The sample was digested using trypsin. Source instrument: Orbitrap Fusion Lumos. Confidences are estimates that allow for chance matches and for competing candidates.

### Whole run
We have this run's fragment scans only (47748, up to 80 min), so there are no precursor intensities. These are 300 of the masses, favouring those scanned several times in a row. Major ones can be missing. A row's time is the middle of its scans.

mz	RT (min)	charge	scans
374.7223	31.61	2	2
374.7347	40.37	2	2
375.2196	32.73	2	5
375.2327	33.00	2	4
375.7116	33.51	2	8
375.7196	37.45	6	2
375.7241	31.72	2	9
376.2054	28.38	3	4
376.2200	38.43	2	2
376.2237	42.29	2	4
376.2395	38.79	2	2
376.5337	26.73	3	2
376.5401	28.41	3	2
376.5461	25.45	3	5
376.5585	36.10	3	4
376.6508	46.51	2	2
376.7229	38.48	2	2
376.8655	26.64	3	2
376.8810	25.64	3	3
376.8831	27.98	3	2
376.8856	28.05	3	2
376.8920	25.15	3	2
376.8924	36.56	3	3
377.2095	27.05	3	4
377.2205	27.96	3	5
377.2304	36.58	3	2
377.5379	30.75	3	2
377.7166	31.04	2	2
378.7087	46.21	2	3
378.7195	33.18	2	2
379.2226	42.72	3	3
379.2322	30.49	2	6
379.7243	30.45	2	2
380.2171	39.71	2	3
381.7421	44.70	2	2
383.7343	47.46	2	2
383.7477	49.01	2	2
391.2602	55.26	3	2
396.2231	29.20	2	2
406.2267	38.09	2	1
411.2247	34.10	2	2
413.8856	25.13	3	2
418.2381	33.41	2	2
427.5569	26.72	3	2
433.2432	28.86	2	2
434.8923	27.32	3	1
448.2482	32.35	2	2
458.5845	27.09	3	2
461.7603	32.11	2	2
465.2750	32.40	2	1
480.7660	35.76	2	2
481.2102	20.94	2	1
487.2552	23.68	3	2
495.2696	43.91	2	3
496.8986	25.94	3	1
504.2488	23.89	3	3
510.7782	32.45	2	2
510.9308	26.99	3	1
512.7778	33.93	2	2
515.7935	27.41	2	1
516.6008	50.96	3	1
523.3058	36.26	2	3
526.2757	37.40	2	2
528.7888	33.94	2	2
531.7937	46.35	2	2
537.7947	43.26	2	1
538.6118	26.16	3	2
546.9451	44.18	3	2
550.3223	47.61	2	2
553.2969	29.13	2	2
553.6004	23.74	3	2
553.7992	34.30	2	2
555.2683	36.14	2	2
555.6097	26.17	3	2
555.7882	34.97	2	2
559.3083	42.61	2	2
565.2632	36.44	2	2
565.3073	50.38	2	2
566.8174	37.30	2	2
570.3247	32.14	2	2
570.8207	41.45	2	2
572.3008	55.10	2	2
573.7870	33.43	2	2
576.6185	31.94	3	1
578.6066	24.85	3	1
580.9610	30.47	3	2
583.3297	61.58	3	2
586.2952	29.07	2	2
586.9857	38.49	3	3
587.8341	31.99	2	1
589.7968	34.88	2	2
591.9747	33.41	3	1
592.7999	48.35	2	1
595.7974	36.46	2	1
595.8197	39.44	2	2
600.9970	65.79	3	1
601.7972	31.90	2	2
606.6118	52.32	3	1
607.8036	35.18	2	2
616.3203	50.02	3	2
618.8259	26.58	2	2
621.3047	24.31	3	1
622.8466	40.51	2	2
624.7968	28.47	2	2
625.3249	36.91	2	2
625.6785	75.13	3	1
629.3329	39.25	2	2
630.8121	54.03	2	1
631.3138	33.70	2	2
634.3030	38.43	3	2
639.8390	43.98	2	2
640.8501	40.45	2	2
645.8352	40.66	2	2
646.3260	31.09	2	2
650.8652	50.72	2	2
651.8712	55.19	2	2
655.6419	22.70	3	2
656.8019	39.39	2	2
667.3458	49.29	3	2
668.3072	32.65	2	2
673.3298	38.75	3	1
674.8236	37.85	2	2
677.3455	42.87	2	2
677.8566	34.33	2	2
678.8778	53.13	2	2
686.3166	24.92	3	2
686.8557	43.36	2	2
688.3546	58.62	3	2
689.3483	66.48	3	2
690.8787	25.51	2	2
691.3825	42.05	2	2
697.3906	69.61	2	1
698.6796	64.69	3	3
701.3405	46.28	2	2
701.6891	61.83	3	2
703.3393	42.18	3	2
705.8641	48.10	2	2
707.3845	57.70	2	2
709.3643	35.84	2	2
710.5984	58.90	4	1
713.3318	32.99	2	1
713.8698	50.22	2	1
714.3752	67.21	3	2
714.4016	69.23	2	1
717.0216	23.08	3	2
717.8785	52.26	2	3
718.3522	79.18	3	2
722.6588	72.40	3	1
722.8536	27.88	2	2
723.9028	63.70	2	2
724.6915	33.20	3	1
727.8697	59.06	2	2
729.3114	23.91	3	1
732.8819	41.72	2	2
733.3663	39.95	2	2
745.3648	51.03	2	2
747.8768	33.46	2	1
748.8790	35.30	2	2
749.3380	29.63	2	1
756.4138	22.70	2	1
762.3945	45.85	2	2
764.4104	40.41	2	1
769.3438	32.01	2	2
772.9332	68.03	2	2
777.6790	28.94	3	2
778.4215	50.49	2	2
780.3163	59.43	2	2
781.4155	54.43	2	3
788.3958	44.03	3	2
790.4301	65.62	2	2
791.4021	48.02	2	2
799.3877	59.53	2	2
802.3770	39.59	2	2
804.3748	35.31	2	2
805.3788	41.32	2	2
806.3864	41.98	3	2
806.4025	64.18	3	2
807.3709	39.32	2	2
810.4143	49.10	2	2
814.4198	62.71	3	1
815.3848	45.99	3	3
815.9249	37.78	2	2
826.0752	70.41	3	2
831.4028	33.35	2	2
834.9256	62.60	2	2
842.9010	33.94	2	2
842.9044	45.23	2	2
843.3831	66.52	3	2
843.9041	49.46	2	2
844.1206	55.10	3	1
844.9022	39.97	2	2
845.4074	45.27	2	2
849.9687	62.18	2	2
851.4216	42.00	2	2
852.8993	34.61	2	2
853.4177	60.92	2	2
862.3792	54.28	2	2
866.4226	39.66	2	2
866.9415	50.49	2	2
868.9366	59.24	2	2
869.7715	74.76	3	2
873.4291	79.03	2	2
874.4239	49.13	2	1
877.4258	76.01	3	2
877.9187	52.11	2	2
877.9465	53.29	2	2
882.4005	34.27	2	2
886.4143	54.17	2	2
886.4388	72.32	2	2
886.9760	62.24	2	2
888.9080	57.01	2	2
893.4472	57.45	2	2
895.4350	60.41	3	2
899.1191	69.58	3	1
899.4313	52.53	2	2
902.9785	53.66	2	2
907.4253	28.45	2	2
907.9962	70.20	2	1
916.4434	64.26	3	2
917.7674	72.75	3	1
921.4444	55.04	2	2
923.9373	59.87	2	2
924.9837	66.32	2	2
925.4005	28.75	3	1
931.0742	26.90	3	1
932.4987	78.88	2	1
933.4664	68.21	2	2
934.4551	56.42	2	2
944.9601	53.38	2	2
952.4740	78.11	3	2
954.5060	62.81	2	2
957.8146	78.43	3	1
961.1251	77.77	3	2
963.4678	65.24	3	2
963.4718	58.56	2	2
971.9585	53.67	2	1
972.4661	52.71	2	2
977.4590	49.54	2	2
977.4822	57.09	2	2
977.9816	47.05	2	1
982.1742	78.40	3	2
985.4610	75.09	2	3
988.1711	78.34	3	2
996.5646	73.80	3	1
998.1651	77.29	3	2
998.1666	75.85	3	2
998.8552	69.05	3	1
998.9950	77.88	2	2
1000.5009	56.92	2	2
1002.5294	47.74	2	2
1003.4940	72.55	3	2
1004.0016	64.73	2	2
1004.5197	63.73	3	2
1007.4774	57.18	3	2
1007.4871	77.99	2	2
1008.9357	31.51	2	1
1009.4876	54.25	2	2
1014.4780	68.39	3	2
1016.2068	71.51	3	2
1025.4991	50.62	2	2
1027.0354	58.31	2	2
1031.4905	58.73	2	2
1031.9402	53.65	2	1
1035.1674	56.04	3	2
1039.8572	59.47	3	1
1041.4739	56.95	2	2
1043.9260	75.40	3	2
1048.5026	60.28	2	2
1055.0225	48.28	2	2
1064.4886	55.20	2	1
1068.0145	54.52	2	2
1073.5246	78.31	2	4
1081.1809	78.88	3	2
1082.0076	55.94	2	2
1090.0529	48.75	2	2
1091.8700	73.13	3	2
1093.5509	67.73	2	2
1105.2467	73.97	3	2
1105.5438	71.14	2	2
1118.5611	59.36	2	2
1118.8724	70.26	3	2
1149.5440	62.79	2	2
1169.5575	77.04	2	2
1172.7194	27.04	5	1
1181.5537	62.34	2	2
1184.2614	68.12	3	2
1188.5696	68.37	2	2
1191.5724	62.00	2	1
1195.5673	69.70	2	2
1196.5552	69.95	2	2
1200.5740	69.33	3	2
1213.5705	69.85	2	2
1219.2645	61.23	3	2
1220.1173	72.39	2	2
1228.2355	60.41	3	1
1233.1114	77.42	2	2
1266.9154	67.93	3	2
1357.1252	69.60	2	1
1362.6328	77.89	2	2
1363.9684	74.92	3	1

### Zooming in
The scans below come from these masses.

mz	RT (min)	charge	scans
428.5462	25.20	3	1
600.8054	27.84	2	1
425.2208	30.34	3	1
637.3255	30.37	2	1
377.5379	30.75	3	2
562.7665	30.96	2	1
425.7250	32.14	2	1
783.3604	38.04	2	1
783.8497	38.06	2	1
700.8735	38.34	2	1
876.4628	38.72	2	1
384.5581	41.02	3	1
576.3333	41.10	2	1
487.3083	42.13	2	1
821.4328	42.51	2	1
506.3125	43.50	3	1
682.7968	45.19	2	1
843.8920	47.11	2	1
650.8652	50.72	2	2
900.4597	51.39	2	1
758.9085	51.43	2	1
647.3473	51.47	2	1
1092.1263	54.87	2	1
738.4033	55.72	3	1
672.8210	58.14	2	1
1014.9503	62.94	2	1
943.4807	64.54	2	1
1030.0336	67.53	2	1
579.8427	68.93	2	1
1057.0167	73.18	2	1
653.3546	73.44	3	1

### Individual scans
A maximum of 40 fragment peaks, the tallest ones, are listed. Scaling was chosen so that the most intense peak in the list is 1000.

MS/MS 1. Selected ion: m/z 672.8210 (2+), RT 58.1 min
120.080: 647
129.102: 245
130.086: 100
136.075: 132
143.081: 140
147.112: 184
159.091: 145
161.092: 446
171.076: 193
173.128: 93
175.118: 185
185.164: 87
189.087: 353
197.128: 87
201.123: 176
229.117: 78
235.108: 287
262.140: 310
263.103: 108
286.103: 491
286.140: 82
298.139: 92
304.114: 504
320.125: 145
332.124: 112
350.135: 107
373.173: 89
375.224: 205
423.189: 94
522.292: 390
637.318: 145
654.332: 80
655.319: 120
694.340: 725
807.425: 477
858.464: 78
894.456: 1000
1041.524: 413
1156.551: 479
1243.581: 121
Fragment ions:
mz,ion
147.112,y1 +K
262.140,y2 +D
375.224,y3 +L
522.292,y4 +F
637.318,y5 +N[Deamidated]
694.340,y6 +G
807.425,y7 +L
894.456,y8 +S
1041.524,y9 +F
1156.551,y10 +N[Deamidated]
1243.581,y11 +S
189.087,b2 +TS
304.114,b3 +N[Deamidated]
129.102,y1-H2O
130.086,y1-NH3
171.076,b2-H2O
286.103,b3-H2O
161.092,a2
173.128,internal SL-CO
201.123,internal SL
229.117,internal LD
235.108,internal FS
263.103,internal N[Deamidated]F
286.140,internal LGN[Deamidated]
320.125,internal GN[Deamidated]F
332.124,internal SN[Deamidated]F-H2O
350.135,internal SN[Deamidated]F
373.173,internal SLGN[Deamidated]
120.080,F immonium
Peptide candidates:
- TSN[Deamidated]FSLGN[Deamidated]FLDK (confidence 0.99)

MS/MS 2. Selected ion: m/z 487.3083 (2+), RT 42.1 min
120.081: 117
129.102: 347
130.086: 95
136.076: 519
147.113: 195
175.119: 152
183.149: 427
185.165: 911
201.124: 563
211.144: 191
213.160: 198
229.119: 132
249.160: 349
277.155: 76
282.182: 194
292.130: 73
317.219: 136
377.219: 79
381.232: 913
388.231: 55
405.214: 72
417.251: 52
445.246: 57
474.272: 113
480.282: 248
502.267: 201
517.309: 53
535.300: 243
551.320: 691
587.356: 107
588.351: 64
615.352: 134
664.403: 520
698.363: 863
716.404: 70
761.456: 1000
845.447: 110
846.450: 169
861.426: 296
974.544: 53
Fragment ions:
mz,ion
147.113,y1 +K
317.219,y3 +GI
480.282,y4 +Y
551.320,y5 +A
664.403,y6 +L
761.456,y7 +P
381.232,y7²⁺
213.160,b2 +LV
129.102,y1-H2O
130.086,y1-NH3
185.165,a2
183.149,internal PL-CO
211.144,internal PL
282.182,internal PLA
292.130,internal AYG
405.214,internal LAYG
445.246,internal PLAY
502.267,internal PLAYG
615.352,internal PLAYGI
136.076,Y immonium
Peptide candidates:
- LVPLAYGIK (confidence 0.98)

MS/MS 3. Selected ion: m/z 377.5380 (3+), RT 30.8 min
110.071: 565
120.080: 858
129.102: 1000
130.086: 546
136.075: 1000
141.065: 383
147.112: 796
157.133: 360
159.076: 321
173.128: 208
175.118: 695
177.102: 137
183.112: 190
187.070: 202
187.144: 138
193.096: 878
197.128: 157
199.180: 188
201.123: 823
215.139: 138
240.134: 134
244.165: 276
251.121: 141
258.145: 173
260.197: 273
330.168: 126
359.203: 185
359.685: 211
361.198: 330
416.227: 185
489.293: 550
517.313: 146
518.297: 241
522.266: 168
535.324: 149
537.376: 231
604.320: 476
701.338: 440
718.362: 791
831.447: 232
Fragment ions:
mz,ion
175.118,y1 +R
361.198,y2 +W
489.293,y3 +K
604.320,y4 +D
718.362,y5 +N
359.685,y5²⁺
831.447,y6 +L
416.227,y6²⁺
701.338,y5-NH3
157.133,a2
Peptide candidates:
- LADLNDKWR (confidence 0.99)

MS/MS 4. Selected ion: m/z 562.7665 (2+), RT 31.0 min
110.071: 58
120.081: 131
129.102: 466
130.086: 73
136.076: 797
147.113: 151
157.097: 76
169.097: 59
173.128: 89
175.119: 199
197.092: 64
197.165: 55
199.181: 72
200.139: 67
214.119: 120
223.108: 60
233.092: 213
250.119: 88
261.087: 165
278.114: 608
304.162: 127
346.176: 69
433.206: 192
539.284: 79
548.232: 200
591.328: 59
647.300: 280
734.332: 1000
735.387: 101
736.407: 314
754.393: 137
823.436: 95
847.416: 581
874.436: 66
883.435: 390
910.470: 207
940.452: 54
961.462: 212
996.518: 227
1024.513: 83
Fragment ions:
mz,ion
175.119,y1 +R
304.162,y2 +E
433.206,y3 +E
548.232,y4 +D
647.300,y5 +V
734.332,y6 +S
847.416,y7 +I
961.462,y8 +N
278.114,b2 +YN
261.087,b2-NH3
250.119,a2
136.076,Y immonium
Peptide candidates:
- YNISVDEER (confidence 0.99)

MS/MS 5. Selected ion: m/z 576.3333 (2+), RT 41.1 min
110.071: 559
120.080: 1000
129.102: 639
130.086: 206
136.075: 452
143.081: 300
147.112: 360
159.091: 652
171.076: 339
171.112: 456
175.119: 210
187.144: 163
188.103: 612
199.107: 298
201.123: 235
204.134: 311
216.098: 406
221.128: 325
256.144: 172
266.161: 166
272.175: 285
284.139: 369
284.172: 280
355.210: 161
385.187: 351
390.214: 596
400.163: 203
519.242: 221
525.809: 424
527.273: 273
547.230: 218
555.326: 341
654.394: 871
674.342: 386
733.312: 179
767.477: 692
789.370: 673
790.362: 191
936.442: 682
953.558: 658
Fragment ions:
mz,ion
147.112,y1 +K
284.172,y2 +H
355.210,y3 +A
555.326,y5 +SL
654.394,y6 +V
767.477,y7 +I
953.558,y8 +W
525.809,y9²⁺ +P
199.107,b2 +TP
385.187,b3 +W
129.102,y1-H2O
130.086,y1-NH3
266.161,y2-H2O
171.112,a2
110.071,H immonium
159.091,W immonium
Peptide candidates:
- TPWIVSLAHK (confidence 0.99)

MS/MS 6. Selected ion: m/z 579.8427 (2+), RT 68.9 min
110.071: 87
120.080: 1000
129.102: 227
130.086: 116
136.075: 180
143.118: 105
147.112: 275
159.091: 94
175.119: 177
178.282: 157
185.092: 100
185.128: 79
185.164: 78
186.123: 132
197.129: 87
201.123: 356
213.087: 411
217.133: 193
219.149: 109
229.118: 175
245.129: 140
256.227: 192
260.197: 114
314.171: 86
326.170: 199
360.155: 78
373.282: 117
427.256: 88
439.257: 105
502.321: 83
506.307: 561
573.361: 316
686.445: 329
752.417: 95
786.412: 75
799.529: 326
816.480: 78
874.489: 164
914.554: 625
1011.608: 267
Fragment ions:
mz,ion
147.112,y1 +K
260.197,y2 +L
373.282,y3 +L
502.321,y4 +E
573.361,y5 +A
686.445,y6 +I
799.529,y7 +L
914.554,y8 +D
1011.608,y9 +P
506.307,y9²⁺
245.129,b2 +FP
360.155,b3 +D
786.412,b7
129.102,y1-H2O
130.086,y1-NH3
217.133,a2
185.092,internal PD-CO
185.128,internal IA
201.123,internal DL-CO
213.087,internal PD
229.118,internal DL
314.171,internal IAE
326.170,internal PDL
427.256,internal LIAE
439.257,internal PDLI
120.080,F immonium
Peptide candidates:
- FPDLIAELLK (confidence 0.99)

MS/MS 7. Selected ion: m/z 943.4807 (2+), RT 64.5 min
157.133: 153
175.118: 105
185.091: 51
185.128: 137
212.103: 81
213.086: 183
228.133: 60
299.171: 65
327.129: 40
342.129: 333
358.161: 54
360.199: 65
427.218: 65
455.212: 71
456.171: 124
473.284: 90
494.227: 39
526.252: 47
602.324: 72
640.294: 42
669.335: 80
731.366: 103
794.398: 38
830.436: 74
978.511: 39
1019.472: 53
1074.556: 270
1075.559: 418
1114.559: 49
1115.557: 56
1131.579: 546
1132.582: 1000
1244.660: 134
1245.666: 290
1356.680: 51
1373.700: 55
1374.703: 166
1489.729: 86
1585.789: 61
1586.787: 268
Fragment ions:
mz,ion
175.118,y1 +R
978.511,y8
1075.559,y9 +P
1132.582,y10 +G
1245.666,y11 +I
1374.703,y12 +E
1585.789,y14 +PN
185.128,b2 +AL
640.294,b6
1114.559,y10-H2O
1115.557,y10-NH3
1356.680,y12-H2O
494.227,b5-NH3
157.133,a2
212.103,internal PN
213.086,internal DP
327.129,internal DPN
358.161,internal VEE
1586.787,y14 iso1
Peptide candidates:
- ALDPNEIGPFVEELADR at M+1 (confidence 0.85)

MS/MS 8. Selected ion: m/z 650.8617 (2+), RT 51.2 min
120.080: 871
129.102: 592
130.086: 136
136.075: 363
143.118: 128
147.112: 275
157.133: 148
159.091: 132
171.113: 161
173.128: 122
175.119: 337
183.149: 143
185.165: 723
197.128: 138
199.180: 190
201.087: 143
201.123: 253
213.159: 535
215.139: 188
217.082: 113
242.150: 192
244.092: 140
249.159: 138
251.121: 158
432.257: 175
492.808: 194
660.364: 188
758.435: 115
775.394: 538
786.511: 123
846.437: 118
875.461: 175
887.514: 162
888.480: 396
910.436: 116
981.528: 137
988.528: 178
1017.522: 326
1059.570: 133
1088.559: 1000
Fragment ions:
mz,ion
175.119,y1 +R
432.257,y4 +LGS
660.364,y6 +EV
775.394,y7 +D
888.480,y8 +I
1017.522,y9 +E
1088.559,y10 +A
213.159,b2 +IV
185.165,a2
143.118,internal VA-CO
171.113,internal VA
201.087,internal AE
Peptide candidates:
- IVAEIDEVLGSR (confidence 0.99)

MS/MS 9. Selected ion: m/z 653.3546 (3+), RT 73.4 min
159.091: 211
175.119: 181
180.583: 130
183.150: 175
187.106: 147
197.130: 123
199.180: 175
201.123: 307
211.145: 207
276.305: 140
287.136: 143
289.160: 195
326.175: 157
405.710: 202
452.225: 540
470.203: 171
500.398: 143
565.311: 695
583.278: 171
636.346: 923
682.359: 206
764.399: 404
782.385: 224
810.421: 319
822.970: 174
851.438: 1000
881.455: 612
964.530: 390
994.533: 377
Fragment ions:
mz,ion
175.119,y1 +R
289.160,y3 +GG
452.225,y4 +Y
565.311,y5 +I
636.346,y6 +A
764.399,y7 +Q
851.438,y8 +S
964.530,y9 +L
197.130,b2 +VP
682.359,b6
810.421,b7 +Q
881.455,b8 +A
994.533,b9 +L
201.123,internal LS
287.136,internal SQA
470.203,internal PWDA
159.091,W immonium
Peptide candidates:
- VPWDALQALLSQAIYGGR (confidence 0.99)

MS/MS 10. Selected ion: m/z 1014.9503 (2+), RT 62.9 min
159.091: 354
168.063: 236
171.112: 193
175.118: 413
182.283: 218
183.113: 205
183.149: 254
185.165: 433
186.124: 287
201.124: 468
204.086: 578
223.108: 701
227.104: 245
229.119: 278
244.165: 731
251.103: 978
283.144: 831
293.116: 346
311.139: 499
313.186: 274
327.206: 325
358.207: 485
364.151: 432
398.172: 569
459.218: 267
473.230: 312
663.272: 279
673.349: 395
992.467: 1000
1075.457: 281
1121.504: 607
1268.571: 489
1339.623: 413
Fragment ions:
mz,ion
244.165,y2 +PK
358.207,y3 +N
473.230,y4 +D
673.349,y6 +SI
992.467,y9 +GFD
1121.504,y10 +E
1268.571,y11 +F
1339.623,y12 +A
251.103,b2 +SY
398.172,b3 +F
459.218,y8-H2O²⁺
223.108,a2
183.113,internal SI-H2O
201.124,internal SI
229.119,internal ID
283.144,internal YF-CO
311.139,internal YF
364.151,internal YEA
Peptide candidates:
- SYFYEAFEGFDSIDNPK (confidence 0.99)

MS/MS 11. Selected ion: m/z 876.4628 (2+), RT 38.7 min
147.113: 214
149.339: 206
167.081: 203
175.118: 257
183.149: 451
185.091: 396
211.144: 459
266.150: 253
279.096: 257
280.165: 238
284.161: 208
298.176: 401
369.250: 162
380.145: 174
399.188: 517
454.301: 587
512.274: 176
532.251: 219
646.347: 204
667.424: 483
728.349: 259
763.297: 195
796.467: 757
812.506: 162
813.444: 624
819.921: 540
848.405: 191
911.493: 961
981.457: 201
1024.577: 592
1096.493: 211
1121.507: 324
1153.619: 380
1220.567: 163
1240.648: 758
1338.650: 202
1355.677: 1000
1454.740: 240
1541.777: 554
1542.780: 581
Fragment ions: none made
Peptide candidates: unknown

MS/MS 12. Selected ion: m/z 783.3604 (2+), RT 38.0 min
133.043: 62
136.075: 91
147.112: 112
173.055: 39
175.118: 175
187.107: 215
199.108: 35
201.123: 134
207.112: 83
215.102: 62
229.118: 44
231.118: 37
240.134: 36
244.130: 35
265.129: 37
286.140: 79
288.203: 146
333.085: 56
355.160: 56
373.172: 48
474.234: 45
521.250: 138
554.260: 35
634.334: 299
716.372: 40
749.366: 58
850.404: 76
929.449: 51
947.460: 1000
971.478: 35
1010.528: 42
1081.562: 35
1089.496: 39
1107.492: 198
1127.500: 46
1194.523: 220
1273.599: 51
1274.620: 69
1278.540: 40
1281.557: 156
Fragment ions:
mz,ion
175.118,y1 +R
521.250,y5
634.334,y6 +L
749.366,y7 +N[Deamidated]
850.404,y8 +T
947.460,y9 +P
474.234,y9²⁺
1107.492,y10 +C[Carbamidomethyl]
1194.523,y11 +S
1281.557,y12 +S
929.449,y9-H2O
355.160,b4-NH3
199.108,internal PT
201.123,internal LS
229.118,internal N[Deamidated]L
286.140,internal N[Deamidated]LG
133.043,C(cam) immonium
Peptide candidates:
- GNLSSC[Carbamidomethyl]PTN[Deamidated]LGTGMR (confidence 0.99)

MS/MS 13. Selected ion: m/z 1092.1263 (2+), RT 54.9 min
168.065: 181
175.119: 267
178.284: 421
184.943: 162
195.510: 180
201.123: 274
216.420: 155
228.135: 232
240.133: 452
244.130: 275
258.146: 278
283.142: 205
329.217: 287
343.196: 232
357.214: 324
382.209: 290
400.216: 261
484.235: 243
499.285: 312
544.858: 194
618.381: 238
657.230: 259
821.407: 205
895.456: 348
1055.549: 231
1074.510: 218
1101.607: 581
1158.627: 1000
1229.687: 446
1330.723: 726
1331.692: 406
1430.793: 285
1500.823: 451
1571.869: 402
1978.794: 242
Fragment ions:
mz,ion
618.381,y6
1101.607,y11
1158.627,y12 +G
1229.687,y13 +A
1330.723,y14 +T
1500.823,y16 +AV
1571.869,y17 +A
201.123,b2 +LS
258.146,b3 +G
357.214,b4 +V
240.133,b3-H2O
329.217,a4
228.135,internal GVA
244.130,internal SGV
283.142,internal AGPG
343.196,internal SGVV
Peptide candidates:
- LSGVVGVAAVTAGPGLTN[Deamidated]TVTAVK (confidence 0.85)

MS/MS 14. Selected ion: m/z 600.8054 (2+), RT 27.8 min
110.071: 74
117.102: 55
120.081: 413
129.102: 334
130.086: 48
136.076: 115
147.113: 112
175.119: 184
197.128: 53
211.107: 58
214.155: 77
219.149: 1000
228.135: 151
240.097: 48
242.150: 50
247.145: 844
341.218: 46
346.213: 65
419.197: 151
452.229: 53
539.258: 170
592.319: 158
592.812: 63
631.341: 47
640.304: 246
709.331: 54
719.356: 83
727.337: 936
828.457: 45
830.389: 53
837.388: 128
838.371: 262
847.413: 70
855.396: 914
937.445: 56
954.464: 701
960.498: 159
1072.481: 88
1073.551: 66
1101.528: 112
Fragment ions:
mz,ion
175.119,y1 +R
452.229,y3 +YN
539.258,y4 +S
640.304,y5 +T
727.337,y6 +S
855.396,y7 +Q
954.464,y8 +V
1101.528,y9 +F
247.145,b2 +VF
346.213,b3 +V
709.331,y6-H2O
837.388,y7-H2O
838.371,y7-NH3
419.197,y7-H2O²⁺
937.445,y8-NH3
219.149,a2
228.135,internal VQ
120.081,F immonium
136.076,Y immonium
Peptide candidates:
- VFVQSTSYNR (confidence 0.99)

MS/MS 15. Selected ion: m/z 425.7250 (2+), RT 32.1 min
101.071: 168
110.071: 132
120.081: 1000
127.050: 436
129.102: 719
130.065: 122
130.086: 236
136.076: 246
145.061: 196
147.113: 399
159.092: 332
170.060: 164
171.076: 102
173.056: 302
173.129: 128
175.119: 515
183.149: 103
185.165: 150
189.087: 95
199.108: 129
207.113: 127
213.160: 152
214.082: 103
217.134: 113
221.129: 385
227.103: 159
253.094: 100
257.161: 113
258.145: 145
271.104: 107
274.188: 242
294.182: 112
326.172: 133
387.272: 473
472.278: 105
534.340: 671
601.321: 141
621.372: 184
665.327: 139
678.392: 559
Fragment ions:
mz,ion
175.119,y1 +R
274.188,y2 +V
387.272,y3 +L
534.340,y4 +F
621.372,y5 +S
678.392,y6 +G
173.056,b2 +GD
257.161,y2-NH3
145.061,a2
185.165,internal LV-CO
213.160,internal LV
120.081,F immonium
Peptide candidates:
- GDGSFLVR (confidence 0.95)

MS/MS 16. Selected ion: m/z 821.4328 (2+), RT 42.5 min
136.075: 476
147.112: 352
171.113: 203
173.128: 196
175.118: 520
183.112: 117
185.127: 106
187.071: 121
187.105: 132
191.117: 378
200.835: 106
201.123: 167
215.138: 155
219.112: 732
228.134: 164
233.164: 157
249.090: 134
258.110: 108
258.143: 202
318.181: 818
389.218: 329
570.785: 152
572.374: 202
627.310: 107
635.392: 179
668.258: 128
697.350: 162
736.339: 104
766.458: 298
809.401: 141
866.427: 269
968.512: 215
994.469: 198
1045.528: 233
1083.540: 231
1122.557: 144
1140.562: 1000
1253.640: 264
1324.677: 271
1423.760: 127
Fragment ions:
mz,ion
147.112,y1 +K
572.374,y6
766.458,y8 +GH
968.512,y10 +SN[Deamidated]
1083.540,y11 +D
1140.562,y12 +G
570.785,y12²⁺
1253.640,y13 +I
1324.677,y14 +A
1423.760,y15 +V
219.112,b2 +AF
318.181,b3 +V
389.218,b4 +A
1122.557,y12-H2O
191.117,a2
171.113,internal VA
185.127,internal AI
228.134,internal GLG
Peptide candidates:
- AFVAIGDSN[Deamidated]GHVGLGVK (confidence 0.98)

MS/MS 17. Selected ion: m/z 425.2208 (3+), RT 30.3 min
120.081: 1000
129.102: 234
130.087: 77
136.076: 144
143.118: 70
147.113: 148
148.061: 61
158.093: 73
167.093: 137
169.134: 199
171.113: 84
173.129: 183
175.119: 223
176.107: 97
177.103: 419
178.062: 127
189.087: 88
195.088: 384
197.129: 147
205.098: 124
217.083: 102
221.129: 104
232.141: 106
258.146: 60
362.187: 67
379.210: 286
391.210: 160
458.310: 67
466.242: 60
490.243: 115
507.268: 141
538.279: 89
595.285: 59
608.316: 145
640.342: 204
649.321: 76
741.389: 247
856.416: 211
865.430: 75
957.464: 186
Fragment ions:
mz,ion
175.119,y1 +R
232.141,y2 +G
379.210,y3 +F
507.268,y4 +Q
608.316,y5 +T
195.088,b2 +GH
391.210,b4 +PV
538.279,b5 +F
158.093,y1-NH3
362.187,y3-NH3
490.243,y4-NH3
865.430,y7-H2O
167.093,a2
169.134,internal PV-CO
177.103,internal FG-CO
197.129,internal PV
205.098,internal FG
120.081,F immonium
Peptide candidates:
- GHPVFQTQFGR (confidence 0.99)

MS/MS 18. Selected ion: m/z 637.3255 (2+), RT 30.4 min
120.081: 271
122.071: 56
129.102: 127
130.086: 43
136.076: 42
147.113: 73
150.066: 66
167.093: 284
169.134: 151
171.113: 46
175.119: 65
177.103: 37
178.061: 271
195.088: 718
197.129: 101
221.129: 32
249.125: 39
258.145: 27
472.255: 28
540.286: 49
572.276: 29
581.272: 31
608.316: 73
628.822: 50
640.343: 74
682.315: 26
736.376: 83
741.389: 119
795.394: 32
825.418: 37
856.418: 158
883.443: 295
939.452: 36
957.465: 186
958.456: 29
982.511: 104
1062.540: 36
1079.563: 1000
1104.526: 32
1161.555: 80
Same neutral mass as scan 17, at another charge and at about the same time. Recurring here: scan 17's b2, y1 and y5.
Fragment ions:
mz,ion
175.119,y1 +R
608.316,y5
736.376,y6 +Q
883.443,y7 +F
982.511,y8 +V
1079.563,y9 +P
540.286,y9²⁺
195.088,b2 +GH
1062.540,y9-NH3
167.093,a2
169.134,internal PV-CO
197.129,internal PV
472.255,internal PVFQ
120.081,F immonium
Peptide candidates:
- GHPVFQTQFGR (confidence 0.99)

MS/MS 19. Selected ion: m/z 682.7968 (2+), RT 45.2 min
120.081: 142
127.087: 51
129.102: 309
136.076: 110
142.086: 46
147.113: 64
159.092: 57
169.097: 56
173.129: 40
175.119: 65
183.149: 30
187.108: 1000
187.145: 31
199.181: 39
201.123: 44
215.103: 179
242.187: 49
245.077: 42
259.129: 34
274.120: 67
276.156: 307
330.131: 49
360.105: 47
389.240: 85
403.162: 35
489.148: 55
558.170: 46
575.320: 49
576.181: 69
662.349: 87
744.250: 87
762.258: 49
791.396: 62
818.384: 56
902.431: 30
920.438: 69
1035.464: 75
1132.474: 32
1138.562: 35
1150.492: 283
Fragment ions:
mz,ion
276.156,y2 +KE
389.240,y3 +I
575.320,y4 +W
662.349,y5 +S
791.396,y6 +E
920.438,y7 +E
1035.464,y8 +D
1150.492,y9 +D
215.103,b2 +DV
330.131,b3 +D
259.129,y2-NH3
902.431,y7-H2O
1132.474,y9-H2O
187.108,a2
242.187,internal IK
245.077,internal DE
274.120,internal SW
360.105,internal DDE
403.162,internal ESW
489.148,internal DDEE
159.092,W immonium
Peptide candidates:
- DVDDEESWIKE (confidence 0.99)

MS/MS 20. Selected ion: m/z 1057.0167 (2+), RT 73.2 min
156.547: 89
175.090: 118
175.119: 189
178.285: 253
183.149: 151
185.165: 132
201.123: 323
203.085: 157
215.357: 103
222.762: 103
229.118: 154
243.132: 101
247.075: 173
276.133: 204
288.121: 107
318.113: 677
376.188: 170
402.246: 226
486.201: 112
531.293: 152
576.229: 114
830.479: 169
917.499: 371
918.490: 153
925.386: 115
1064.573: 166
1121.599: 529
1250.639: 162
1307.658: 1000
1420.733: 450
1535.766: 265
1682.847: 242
Fragment ions:
mz,ion
175.119,y1 +R
402.246,y4 +GVA
531.293,y5 +E
830.479,y8 +SLV
917.499,y9 +S
1064.573,y10 +F
1121.599,y11 +G
1250.639,y12 +E
1307.658,y13 +G
1420.733,y14 +L
1535.766,y15 +D
1682.847,y16 +F
203.085,b2 +AM
318.113,b3 +D
175.090,a2
201.123,internal SL
229.118,internal DL
247.075,internal MD
376.188,internal DLF
Peptide candidates:
- AMDLFDLGEGFSSLVEGVAR (confidence 0.99)

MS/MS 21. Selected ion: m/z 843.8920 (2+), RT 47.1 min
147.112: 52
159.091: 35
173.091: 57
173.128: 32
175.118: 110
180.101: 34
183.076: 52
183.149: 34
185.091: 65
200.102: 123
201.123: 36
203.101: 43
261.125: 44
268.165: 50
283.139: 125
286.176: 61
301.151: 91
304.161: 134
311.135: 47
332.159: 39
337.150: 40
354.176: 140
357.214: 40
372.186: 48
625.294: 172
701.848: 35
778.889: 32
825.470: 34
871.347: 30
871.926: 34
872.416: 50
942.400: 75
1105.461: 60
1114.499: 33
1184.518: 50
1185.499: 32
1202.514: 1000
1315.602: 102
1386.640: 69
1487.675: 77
Fragment ions:
mz,ion
175.118,y1 +R
625.294,y5
871.347,y7 +MN[Deamidated]
942.400,y8 +A
1105.461,y9 +Y
1202.514,y10 +P
1315.602,y11 +L
1386.640,y12 +A
1487.675,y13 +T
200.102,b2 +AQ
301.151,b3 +T
372.186,b4 +A
1184.518,y10-H2O
1185.499,y10-NH3
183.076,b2-NH3
283.139,b3-H2O
354.176,b4-H2O
173.091,internal TA
261.125,internal PY
268.165,internal TAL-H2O
286.176,internal TAL
332.159,internal PYA
Peptide candidates:
- AQTALPYAMN[Deamidated]SEFSR (confidence 0.98)

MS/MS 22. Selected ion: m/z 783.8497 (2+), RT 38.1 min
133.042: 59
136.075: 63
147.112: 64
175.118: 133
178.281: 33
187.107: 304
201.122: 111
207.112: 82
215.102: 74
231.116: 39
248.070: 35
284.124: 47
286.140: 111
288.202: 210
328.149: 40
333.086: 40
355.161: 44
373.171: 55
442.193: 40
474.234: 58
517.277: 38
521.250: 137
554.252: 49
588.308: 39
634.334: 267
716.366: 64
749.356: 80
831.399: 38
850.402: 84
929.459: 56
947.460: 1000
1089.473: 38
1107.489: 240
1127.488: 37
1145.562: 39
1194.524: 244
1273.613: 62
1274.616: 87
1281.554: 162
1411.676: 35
Compared with scan 12, the neutral mass is about 0.98 Da heavier. Shared peaks include that scan's y6, y7, y8, y9, y9²⁺, y10, y11 and y12.
Fragment ions:
mz,ion
175.118,y1 +R
521.250,y5
634.334,y6 +L
749.356,y7 +N[Deamidated]
850.402,y8 +T
947.460,y9 +P
474.234,y9²⁺
1107.489,y10 +C[Carbamidomethyl]
554.252,y10²⁺
1194.524,y11 +S
1281.554,y12 +S
286.140,b3 +GN[Deamidated]L
373.171,b4 +S
1089.473,y10-H2O
355.161,b4-H2O
442.193,b5-H2O
201.122,internal LS
248.070,internal SC[Carbamidomethyl]
133.042,C(cam) immonium
Peptide candidates:
- GN[Deamidated]LSSC[Carbamidomethyl]PTN[Deamidated]LGTGMR (confidence 0.95)

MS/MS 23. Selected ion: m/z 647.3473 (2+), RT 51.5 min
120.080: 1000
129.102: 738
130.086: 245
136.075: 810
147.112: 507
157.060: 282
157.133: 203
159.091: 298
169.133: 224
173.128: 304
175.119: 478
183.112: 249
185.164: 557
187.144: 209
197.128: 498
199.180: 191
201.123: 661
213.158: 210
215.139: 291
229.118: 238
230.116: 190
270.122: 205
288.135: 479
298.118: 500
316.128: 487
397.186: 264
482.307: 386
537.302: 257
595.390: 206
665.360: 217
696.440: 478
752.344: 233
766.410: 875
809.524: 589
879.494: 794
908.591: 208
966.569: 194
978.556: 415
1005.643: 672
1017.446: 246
Fragment ions:
mz,ion
147.112,y1 +K
537.302,y5
665.360,y6 +Q
766.410,y7 +T
879.494,y8 +I
978.556,y9 +V
316.128,b2 +EW
129.102,y1-H2O
130.086,y1-NH3
201.123,y2-NH3
298.118,b2-H2O
397.186,b3-H2O
288.135,a2
185.164,internal VI-CO
187.144,internal IT-CO
197.128,internal IT-H2O
213.158,internal VI
215.139,internal IT
120.080,F immonium
159.091,W immonium
Peptide candidates:
- EWVITQFATAK (confidence 0.99)

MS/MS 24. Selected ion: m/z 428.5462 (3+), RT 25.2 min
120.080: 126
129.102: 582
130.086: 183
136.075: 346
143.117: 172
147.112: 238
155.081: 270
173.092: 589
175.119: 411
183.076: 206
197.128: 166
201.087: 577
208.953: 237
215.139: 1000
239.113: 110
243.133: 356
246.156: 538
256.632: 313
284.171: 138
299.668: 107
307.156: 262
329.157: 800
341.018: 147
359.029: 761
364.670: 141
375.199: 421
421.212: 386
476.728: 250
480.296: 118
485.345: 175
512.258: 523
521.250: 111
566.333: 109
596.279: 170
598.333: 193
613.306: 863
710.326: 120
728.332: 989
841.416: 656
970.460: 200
Fragment ions:
mz,ion
175.119,y1 +R
246.156,y2 +A
375.199,y3 +E
512.258,y4 +H
256.632,y4²⁺
613.306,y5 +T
307.156,y5²⁺
728.332,y6 +N[Deamidated]
364.670,y6²⁺
841.416,y7 +L
421.212,y7²⁺
970.460,y8 +E
521.250,y9²⁺ +A
243.133,b2 +LE
596.279,y5-NH3
710.326,y6-H2O
476.728,y8-H2O²⁺
215.139,a2
173.092,internal EA-CO
183.076,internal EA-H2O
201.087,internal EA
239.113,internal TH
Peptide candidates:
- LEAELN[Deamidated]THEAR (confidence 0.99)

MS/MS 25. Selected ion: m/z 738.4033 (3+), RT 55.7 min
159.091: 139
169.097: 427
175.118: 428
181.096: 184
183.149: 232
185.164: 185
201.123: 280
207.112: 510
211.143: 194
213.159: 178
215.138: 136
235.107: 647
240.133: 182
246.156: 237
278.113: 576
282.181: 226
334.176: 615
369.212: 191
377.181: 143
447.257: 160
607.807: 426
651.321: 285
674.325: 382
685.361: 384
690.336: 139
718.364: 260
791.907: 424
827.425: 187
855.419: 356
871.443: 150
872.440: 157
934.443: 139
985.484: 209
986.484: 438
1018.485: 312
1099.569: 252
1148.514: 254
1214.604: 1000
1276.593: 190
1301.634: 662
Fragment ions:
mz,ion
175.118,y1 +R
718.364,y6
855.419,y7 +H
1018.485,y8 +Y
1214.604,y10 +PV
607.807,y10²⁺
1301.634,y11 +S
651.321,y11²⁺
791.907,y14²⁺ +PAI
827.425,y15²⁺ +A
235.107,b2 +SF
334.176,b3 +V
447.257,b4 +L
207.112,a2
169.097,internal AP
185.164,internal VL-CO
201.123,internal IS
213.159,internal VL
240.133,internal APA
282.181,internal LAP
369.212,internal PAIS
Peptide candidates:
- SFVLLAPAISPVYHNNPAFR (confidence 0.99)

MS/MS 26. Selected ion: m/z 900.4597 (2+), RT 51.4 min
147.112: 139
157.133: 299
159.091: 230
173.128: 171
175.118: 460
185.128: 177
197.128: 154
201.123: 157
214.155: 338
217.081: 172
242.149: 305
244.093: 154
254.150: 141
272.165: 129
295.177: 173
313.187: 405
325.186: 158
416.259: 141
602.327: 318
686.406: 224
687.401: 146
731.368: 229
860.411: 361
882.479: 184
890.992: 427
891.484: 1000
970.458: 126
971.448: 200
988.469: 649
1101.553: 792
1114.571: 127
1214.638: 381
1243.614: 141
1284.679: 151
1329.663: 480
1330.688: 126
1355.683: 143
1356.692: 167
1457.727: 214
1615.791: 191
Fragment ions:
mz,ion
175.118,y1 +R
416.259,y3 +LQ
602.327,y5 +GE
731.368,y6 +E
860.411,y7 +E
988.469,y8 +Q
1101.553,y9 +L
1214.638,y10 +L
1329.663,y11 +D
1457.727,y12 +Q
1615.791,y14 +SA
185.128,b2 +AI
970.458,y8-H2O
971.448,y8-NH3
254.150,b3-H2O
325.186,b4-H2O
157.133,a2
173.128,internal IS-CO
201.123,internal IS
214.155,internal LQ-CO
242.149,internal LQ
244.093,internal QD
Peptide candidates:
- AISAQDLLQEEGELQR (confidence 0.99)

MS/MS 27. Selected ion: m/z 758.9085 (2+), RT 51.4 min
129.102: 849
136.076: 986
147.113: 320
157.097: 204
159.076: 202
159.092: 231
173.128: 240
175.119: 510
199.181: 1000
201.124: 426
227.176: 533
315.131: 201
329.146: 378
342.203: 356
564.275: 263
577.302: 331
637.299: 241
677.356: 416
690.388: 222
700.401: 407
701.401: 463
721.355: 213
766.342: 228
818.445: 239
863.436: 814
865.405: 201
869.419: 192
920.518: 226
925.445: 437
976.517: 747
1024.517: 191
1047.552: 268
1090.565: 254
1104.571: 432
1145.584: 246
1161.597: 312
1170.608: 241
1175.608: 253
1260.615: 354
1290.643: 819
Fragment ions:
mz,ion
175.119,y1 +R
564.275,y6
677.356,y7 +L
863.436,y8 +W
976.517,y9 +L
1090.565,y10 +N
1161.597,y11 +A
1290.643,y12 +E
227.176,b2 +IL
199.181,a2
315.131,internal EAN
159.092,W immonium
Peptide candidates:
- ILEANLWLSSGGTR (confidence 0.99)

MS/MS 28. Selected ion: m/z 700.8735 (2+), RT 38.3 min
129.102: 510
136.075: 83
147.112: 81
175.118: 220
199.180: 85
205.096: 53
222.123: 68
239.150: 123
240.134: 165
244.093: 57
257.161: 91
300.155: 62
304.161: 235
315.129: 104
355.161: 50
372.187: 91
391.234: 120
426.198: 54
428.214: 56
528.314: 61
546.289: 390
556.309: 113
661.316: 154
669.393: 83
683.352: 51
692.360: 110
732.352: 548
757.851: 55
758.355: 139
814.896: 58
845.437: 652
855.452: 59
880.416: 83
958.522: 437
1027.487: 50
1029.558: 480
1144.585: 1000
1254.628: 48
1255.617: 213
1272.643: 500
Fragment ions:
mz,ion
175.118,y1 +R
304.161,y2 +E
546.289,y4 +LE
661.316,y5 +D
732.352,y6 +A
845.437,y7 +I
958.522,y8 +L
1029.558,y9 +A
1144.585,y10 +D
1272.643,y11 +Q
257.161,b2 +KQ
372.187,b3 +D
556.309,b5 +AL
669.393,b6 +I
855.452,b8 +AD
1254.628,y11-H2O
1255.617,y11-NH3
239.150,b2-H2O
240.134,b2-NH3
355.161,b3-NH3
426.198,b4-NH3
528.314,a5
692.360,prec-NH3²⁺
244.093,internal QD
300.155,internal DAL
315.129,internal QDA
428.214,internal QDAL
Peptide candidates:
- KQDALIADLEER (confidence 0.99)

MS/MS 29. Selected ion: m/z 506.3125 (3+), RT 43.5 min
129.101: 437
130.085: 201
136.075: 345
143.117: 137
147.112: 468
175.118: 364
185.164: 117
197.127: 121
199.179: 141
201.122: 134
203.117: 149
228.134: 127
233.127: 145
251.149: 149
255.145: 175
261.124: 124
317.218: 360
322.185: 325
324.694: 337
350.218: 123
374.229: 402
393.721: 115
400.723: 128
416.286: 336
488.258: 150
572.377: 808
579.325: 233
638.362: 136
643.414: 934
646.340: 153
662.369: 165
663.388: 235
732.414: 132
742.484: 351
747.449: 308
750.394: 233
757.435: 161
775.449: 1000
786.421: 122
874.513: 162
Fragment ions:
mz,ion
147.112,y1 +K
317.218,y3 +GL
416.286,y4 +V
572.377,y6 +GV
643.414,y7 +A
742.484,y8 +V
579.325,b6
775.449,b8 +PV
874.513,b9 +V
129.101,y1-H2O
130.085,y1-NH3
757.435,b8-H2O
143.117,a2
747.449,a8
197.127,internal PV
228.134,internal VAG
251.149,internal IH
Peptide candidates:
- IGIHTGPVVAGVVGLK (confidence 0.90)

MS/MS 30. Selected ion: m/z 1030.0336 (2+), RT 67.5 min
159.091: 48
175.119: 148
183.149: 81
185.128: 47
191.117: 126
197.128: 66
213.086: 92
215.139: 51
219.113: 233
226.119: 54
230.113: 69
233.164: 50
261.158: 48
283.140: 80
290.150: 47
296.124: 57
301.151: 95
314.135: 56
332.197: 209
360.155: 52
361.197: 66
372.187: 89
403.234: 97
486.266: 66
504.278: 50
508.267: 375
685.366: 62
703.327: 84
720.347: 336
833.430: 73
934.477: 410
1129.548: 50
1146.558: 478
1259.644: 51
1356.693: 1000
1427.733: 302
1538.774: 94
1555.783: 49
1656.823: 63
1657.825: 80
Fragment ions:
mz,ion
175.119,y1 +R
361.197,y2 +W
508.267,y3 +F
720.347,y5 +PD
833.430,y6 +I
934.477,y7 +T
1146.558,y9 +PD
1259.644,y10 +I
1356.693,y11 +P
1427.733,y12 +A
1555.783,y13 +Q
1656.823,y14 +T
219.113,b2 +AF
332.197,b3 +I
403.234,b4 +A
504.278,b5 +T
1538.774,y13-NH3
486.266,b5-H2O
685.366,b7-H2O
191.117,a2
185.128,internal IA
197.128,internal TI-H2O
213.086,internal PD
215.139,internal TI
230.113,internal TQ
233.164,internal FI-CO
261.158,internal FI
283.140,internal ATQ-H2O
296.124,internal PDT-H2O
301.151,internal ATQ
314.135,internal PDT
360.155,internal PDF
372.187,internal ATQA
159.091,W immonium
1657.825,y14 iso1
Peptide candidates:
- AFIATQAPIPDTIPDFWR (confidence 0.99)

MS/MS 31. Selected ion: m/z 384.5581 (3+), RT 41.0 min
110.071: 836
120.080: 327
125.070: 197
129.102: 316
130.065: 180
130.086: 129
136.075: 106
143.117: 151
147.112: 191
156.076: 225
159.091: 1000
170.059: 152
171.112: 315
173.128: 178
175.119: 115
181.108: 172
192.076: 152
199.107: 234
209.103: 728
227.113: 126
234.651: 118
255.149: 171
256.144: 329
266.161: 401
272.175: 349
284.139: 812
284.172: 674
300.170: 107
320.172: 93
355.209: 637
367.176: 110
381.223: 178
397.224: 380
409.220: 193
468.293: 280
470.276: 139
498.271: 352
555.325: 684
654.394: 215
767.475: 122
Same neutral mass as scan 5, at another charge and at about the same time. Recurring here: that scan's b2, y1, y2, y3, y5, y6 and y7.
Fragment ions:
mz,ion
147.112,y1 +K
284.172,y2 +H
355.209,y3 +A
468.293,y4 +L
234.651,y4²⁺
555.325,y5 +S
654.394,y6 +V
767.475,y7 +I
199.107,b2 +TP
498.271,b4 +WI
129.102,y1-H2O
130.086,y1-NH3
266.161,y2-H2O
367.176,b3-H2O
171.112,a2
470.276,a4
181.108,internal AH-CO
209.103,internal AH
256.144,internal PW-CO
272.175,internal WI-CO
284.139,internal PW
300.170,internal WI
397.224,internal PWI
409.220,internal SLAH
110.071,H immonium
159.091,W immonium
Peptide candidates:
- TPWIVSLAHK (confidence 0.99)

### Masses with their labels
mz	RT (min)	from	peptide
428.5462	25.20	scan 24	LEAELN[Deamidated]THEAR
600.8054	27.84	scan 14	VFVQSTSYNR
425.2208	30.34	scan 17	GHPVFQTQFGR
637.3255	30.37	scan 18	GHPVFQTQFGR
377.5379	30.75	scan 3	LADLNDKWR
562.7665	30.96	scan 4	YNISVDEER
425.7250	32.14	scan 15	GDGSFLVR
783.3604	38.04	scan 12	GNLSSC[Carbamidomethyl]PTN[Deamidated]LGTGMR
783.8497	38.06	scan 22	GN[Deamidated]LSSC[Carbamidomethyl]PTN[Deamidated]LGTGMR
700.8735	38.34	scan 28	KQDALIADLEER
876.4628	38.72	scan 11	unassigned
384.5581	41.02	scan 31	TPWIVSLAHK
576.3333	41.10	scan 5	TPWIVSLAHK
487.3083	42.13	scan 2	LVPLAYGIK
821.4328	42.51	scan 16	AFVAIGDSN[Deamidated]GHVGLGVK
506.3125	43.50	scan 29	IGIHTGPVVAGVVGLK
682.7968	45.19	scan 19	DVDDEESWIKE
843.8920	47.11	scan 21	AQTALPYAMN[Deamidated]SEFSR
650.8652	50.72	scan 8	IVAEIDEVLGSR
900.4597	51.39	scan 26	AISAQDLLQEEGELQR
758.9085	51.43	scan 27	ILEANLWLSSGGTR
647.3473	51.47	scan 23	EWVITQFATAK
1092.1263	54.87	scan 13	LSGVVGVAAVTAGPGLTN[Deamidated]TVTAVK
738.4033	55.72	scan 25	SFVLLAPAISPVYHNNPAFR
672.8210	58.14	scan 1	TSN[Deamidated]FSLGN[Deamidated]FLDK
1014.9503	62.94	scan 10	SYFYEAFEGFDSIDNPK
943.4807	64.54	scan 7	ALDPNEIGPFVEELADR at M+1
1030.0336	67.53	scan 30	AFIATQAPIPDTIPDFWR
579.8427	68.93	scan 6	FPDLIAELLK
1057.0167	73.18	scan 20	AMDLFDLGEGFSSLVEGVAR
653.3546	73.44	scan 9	VPWDALQALLSQAIYGGR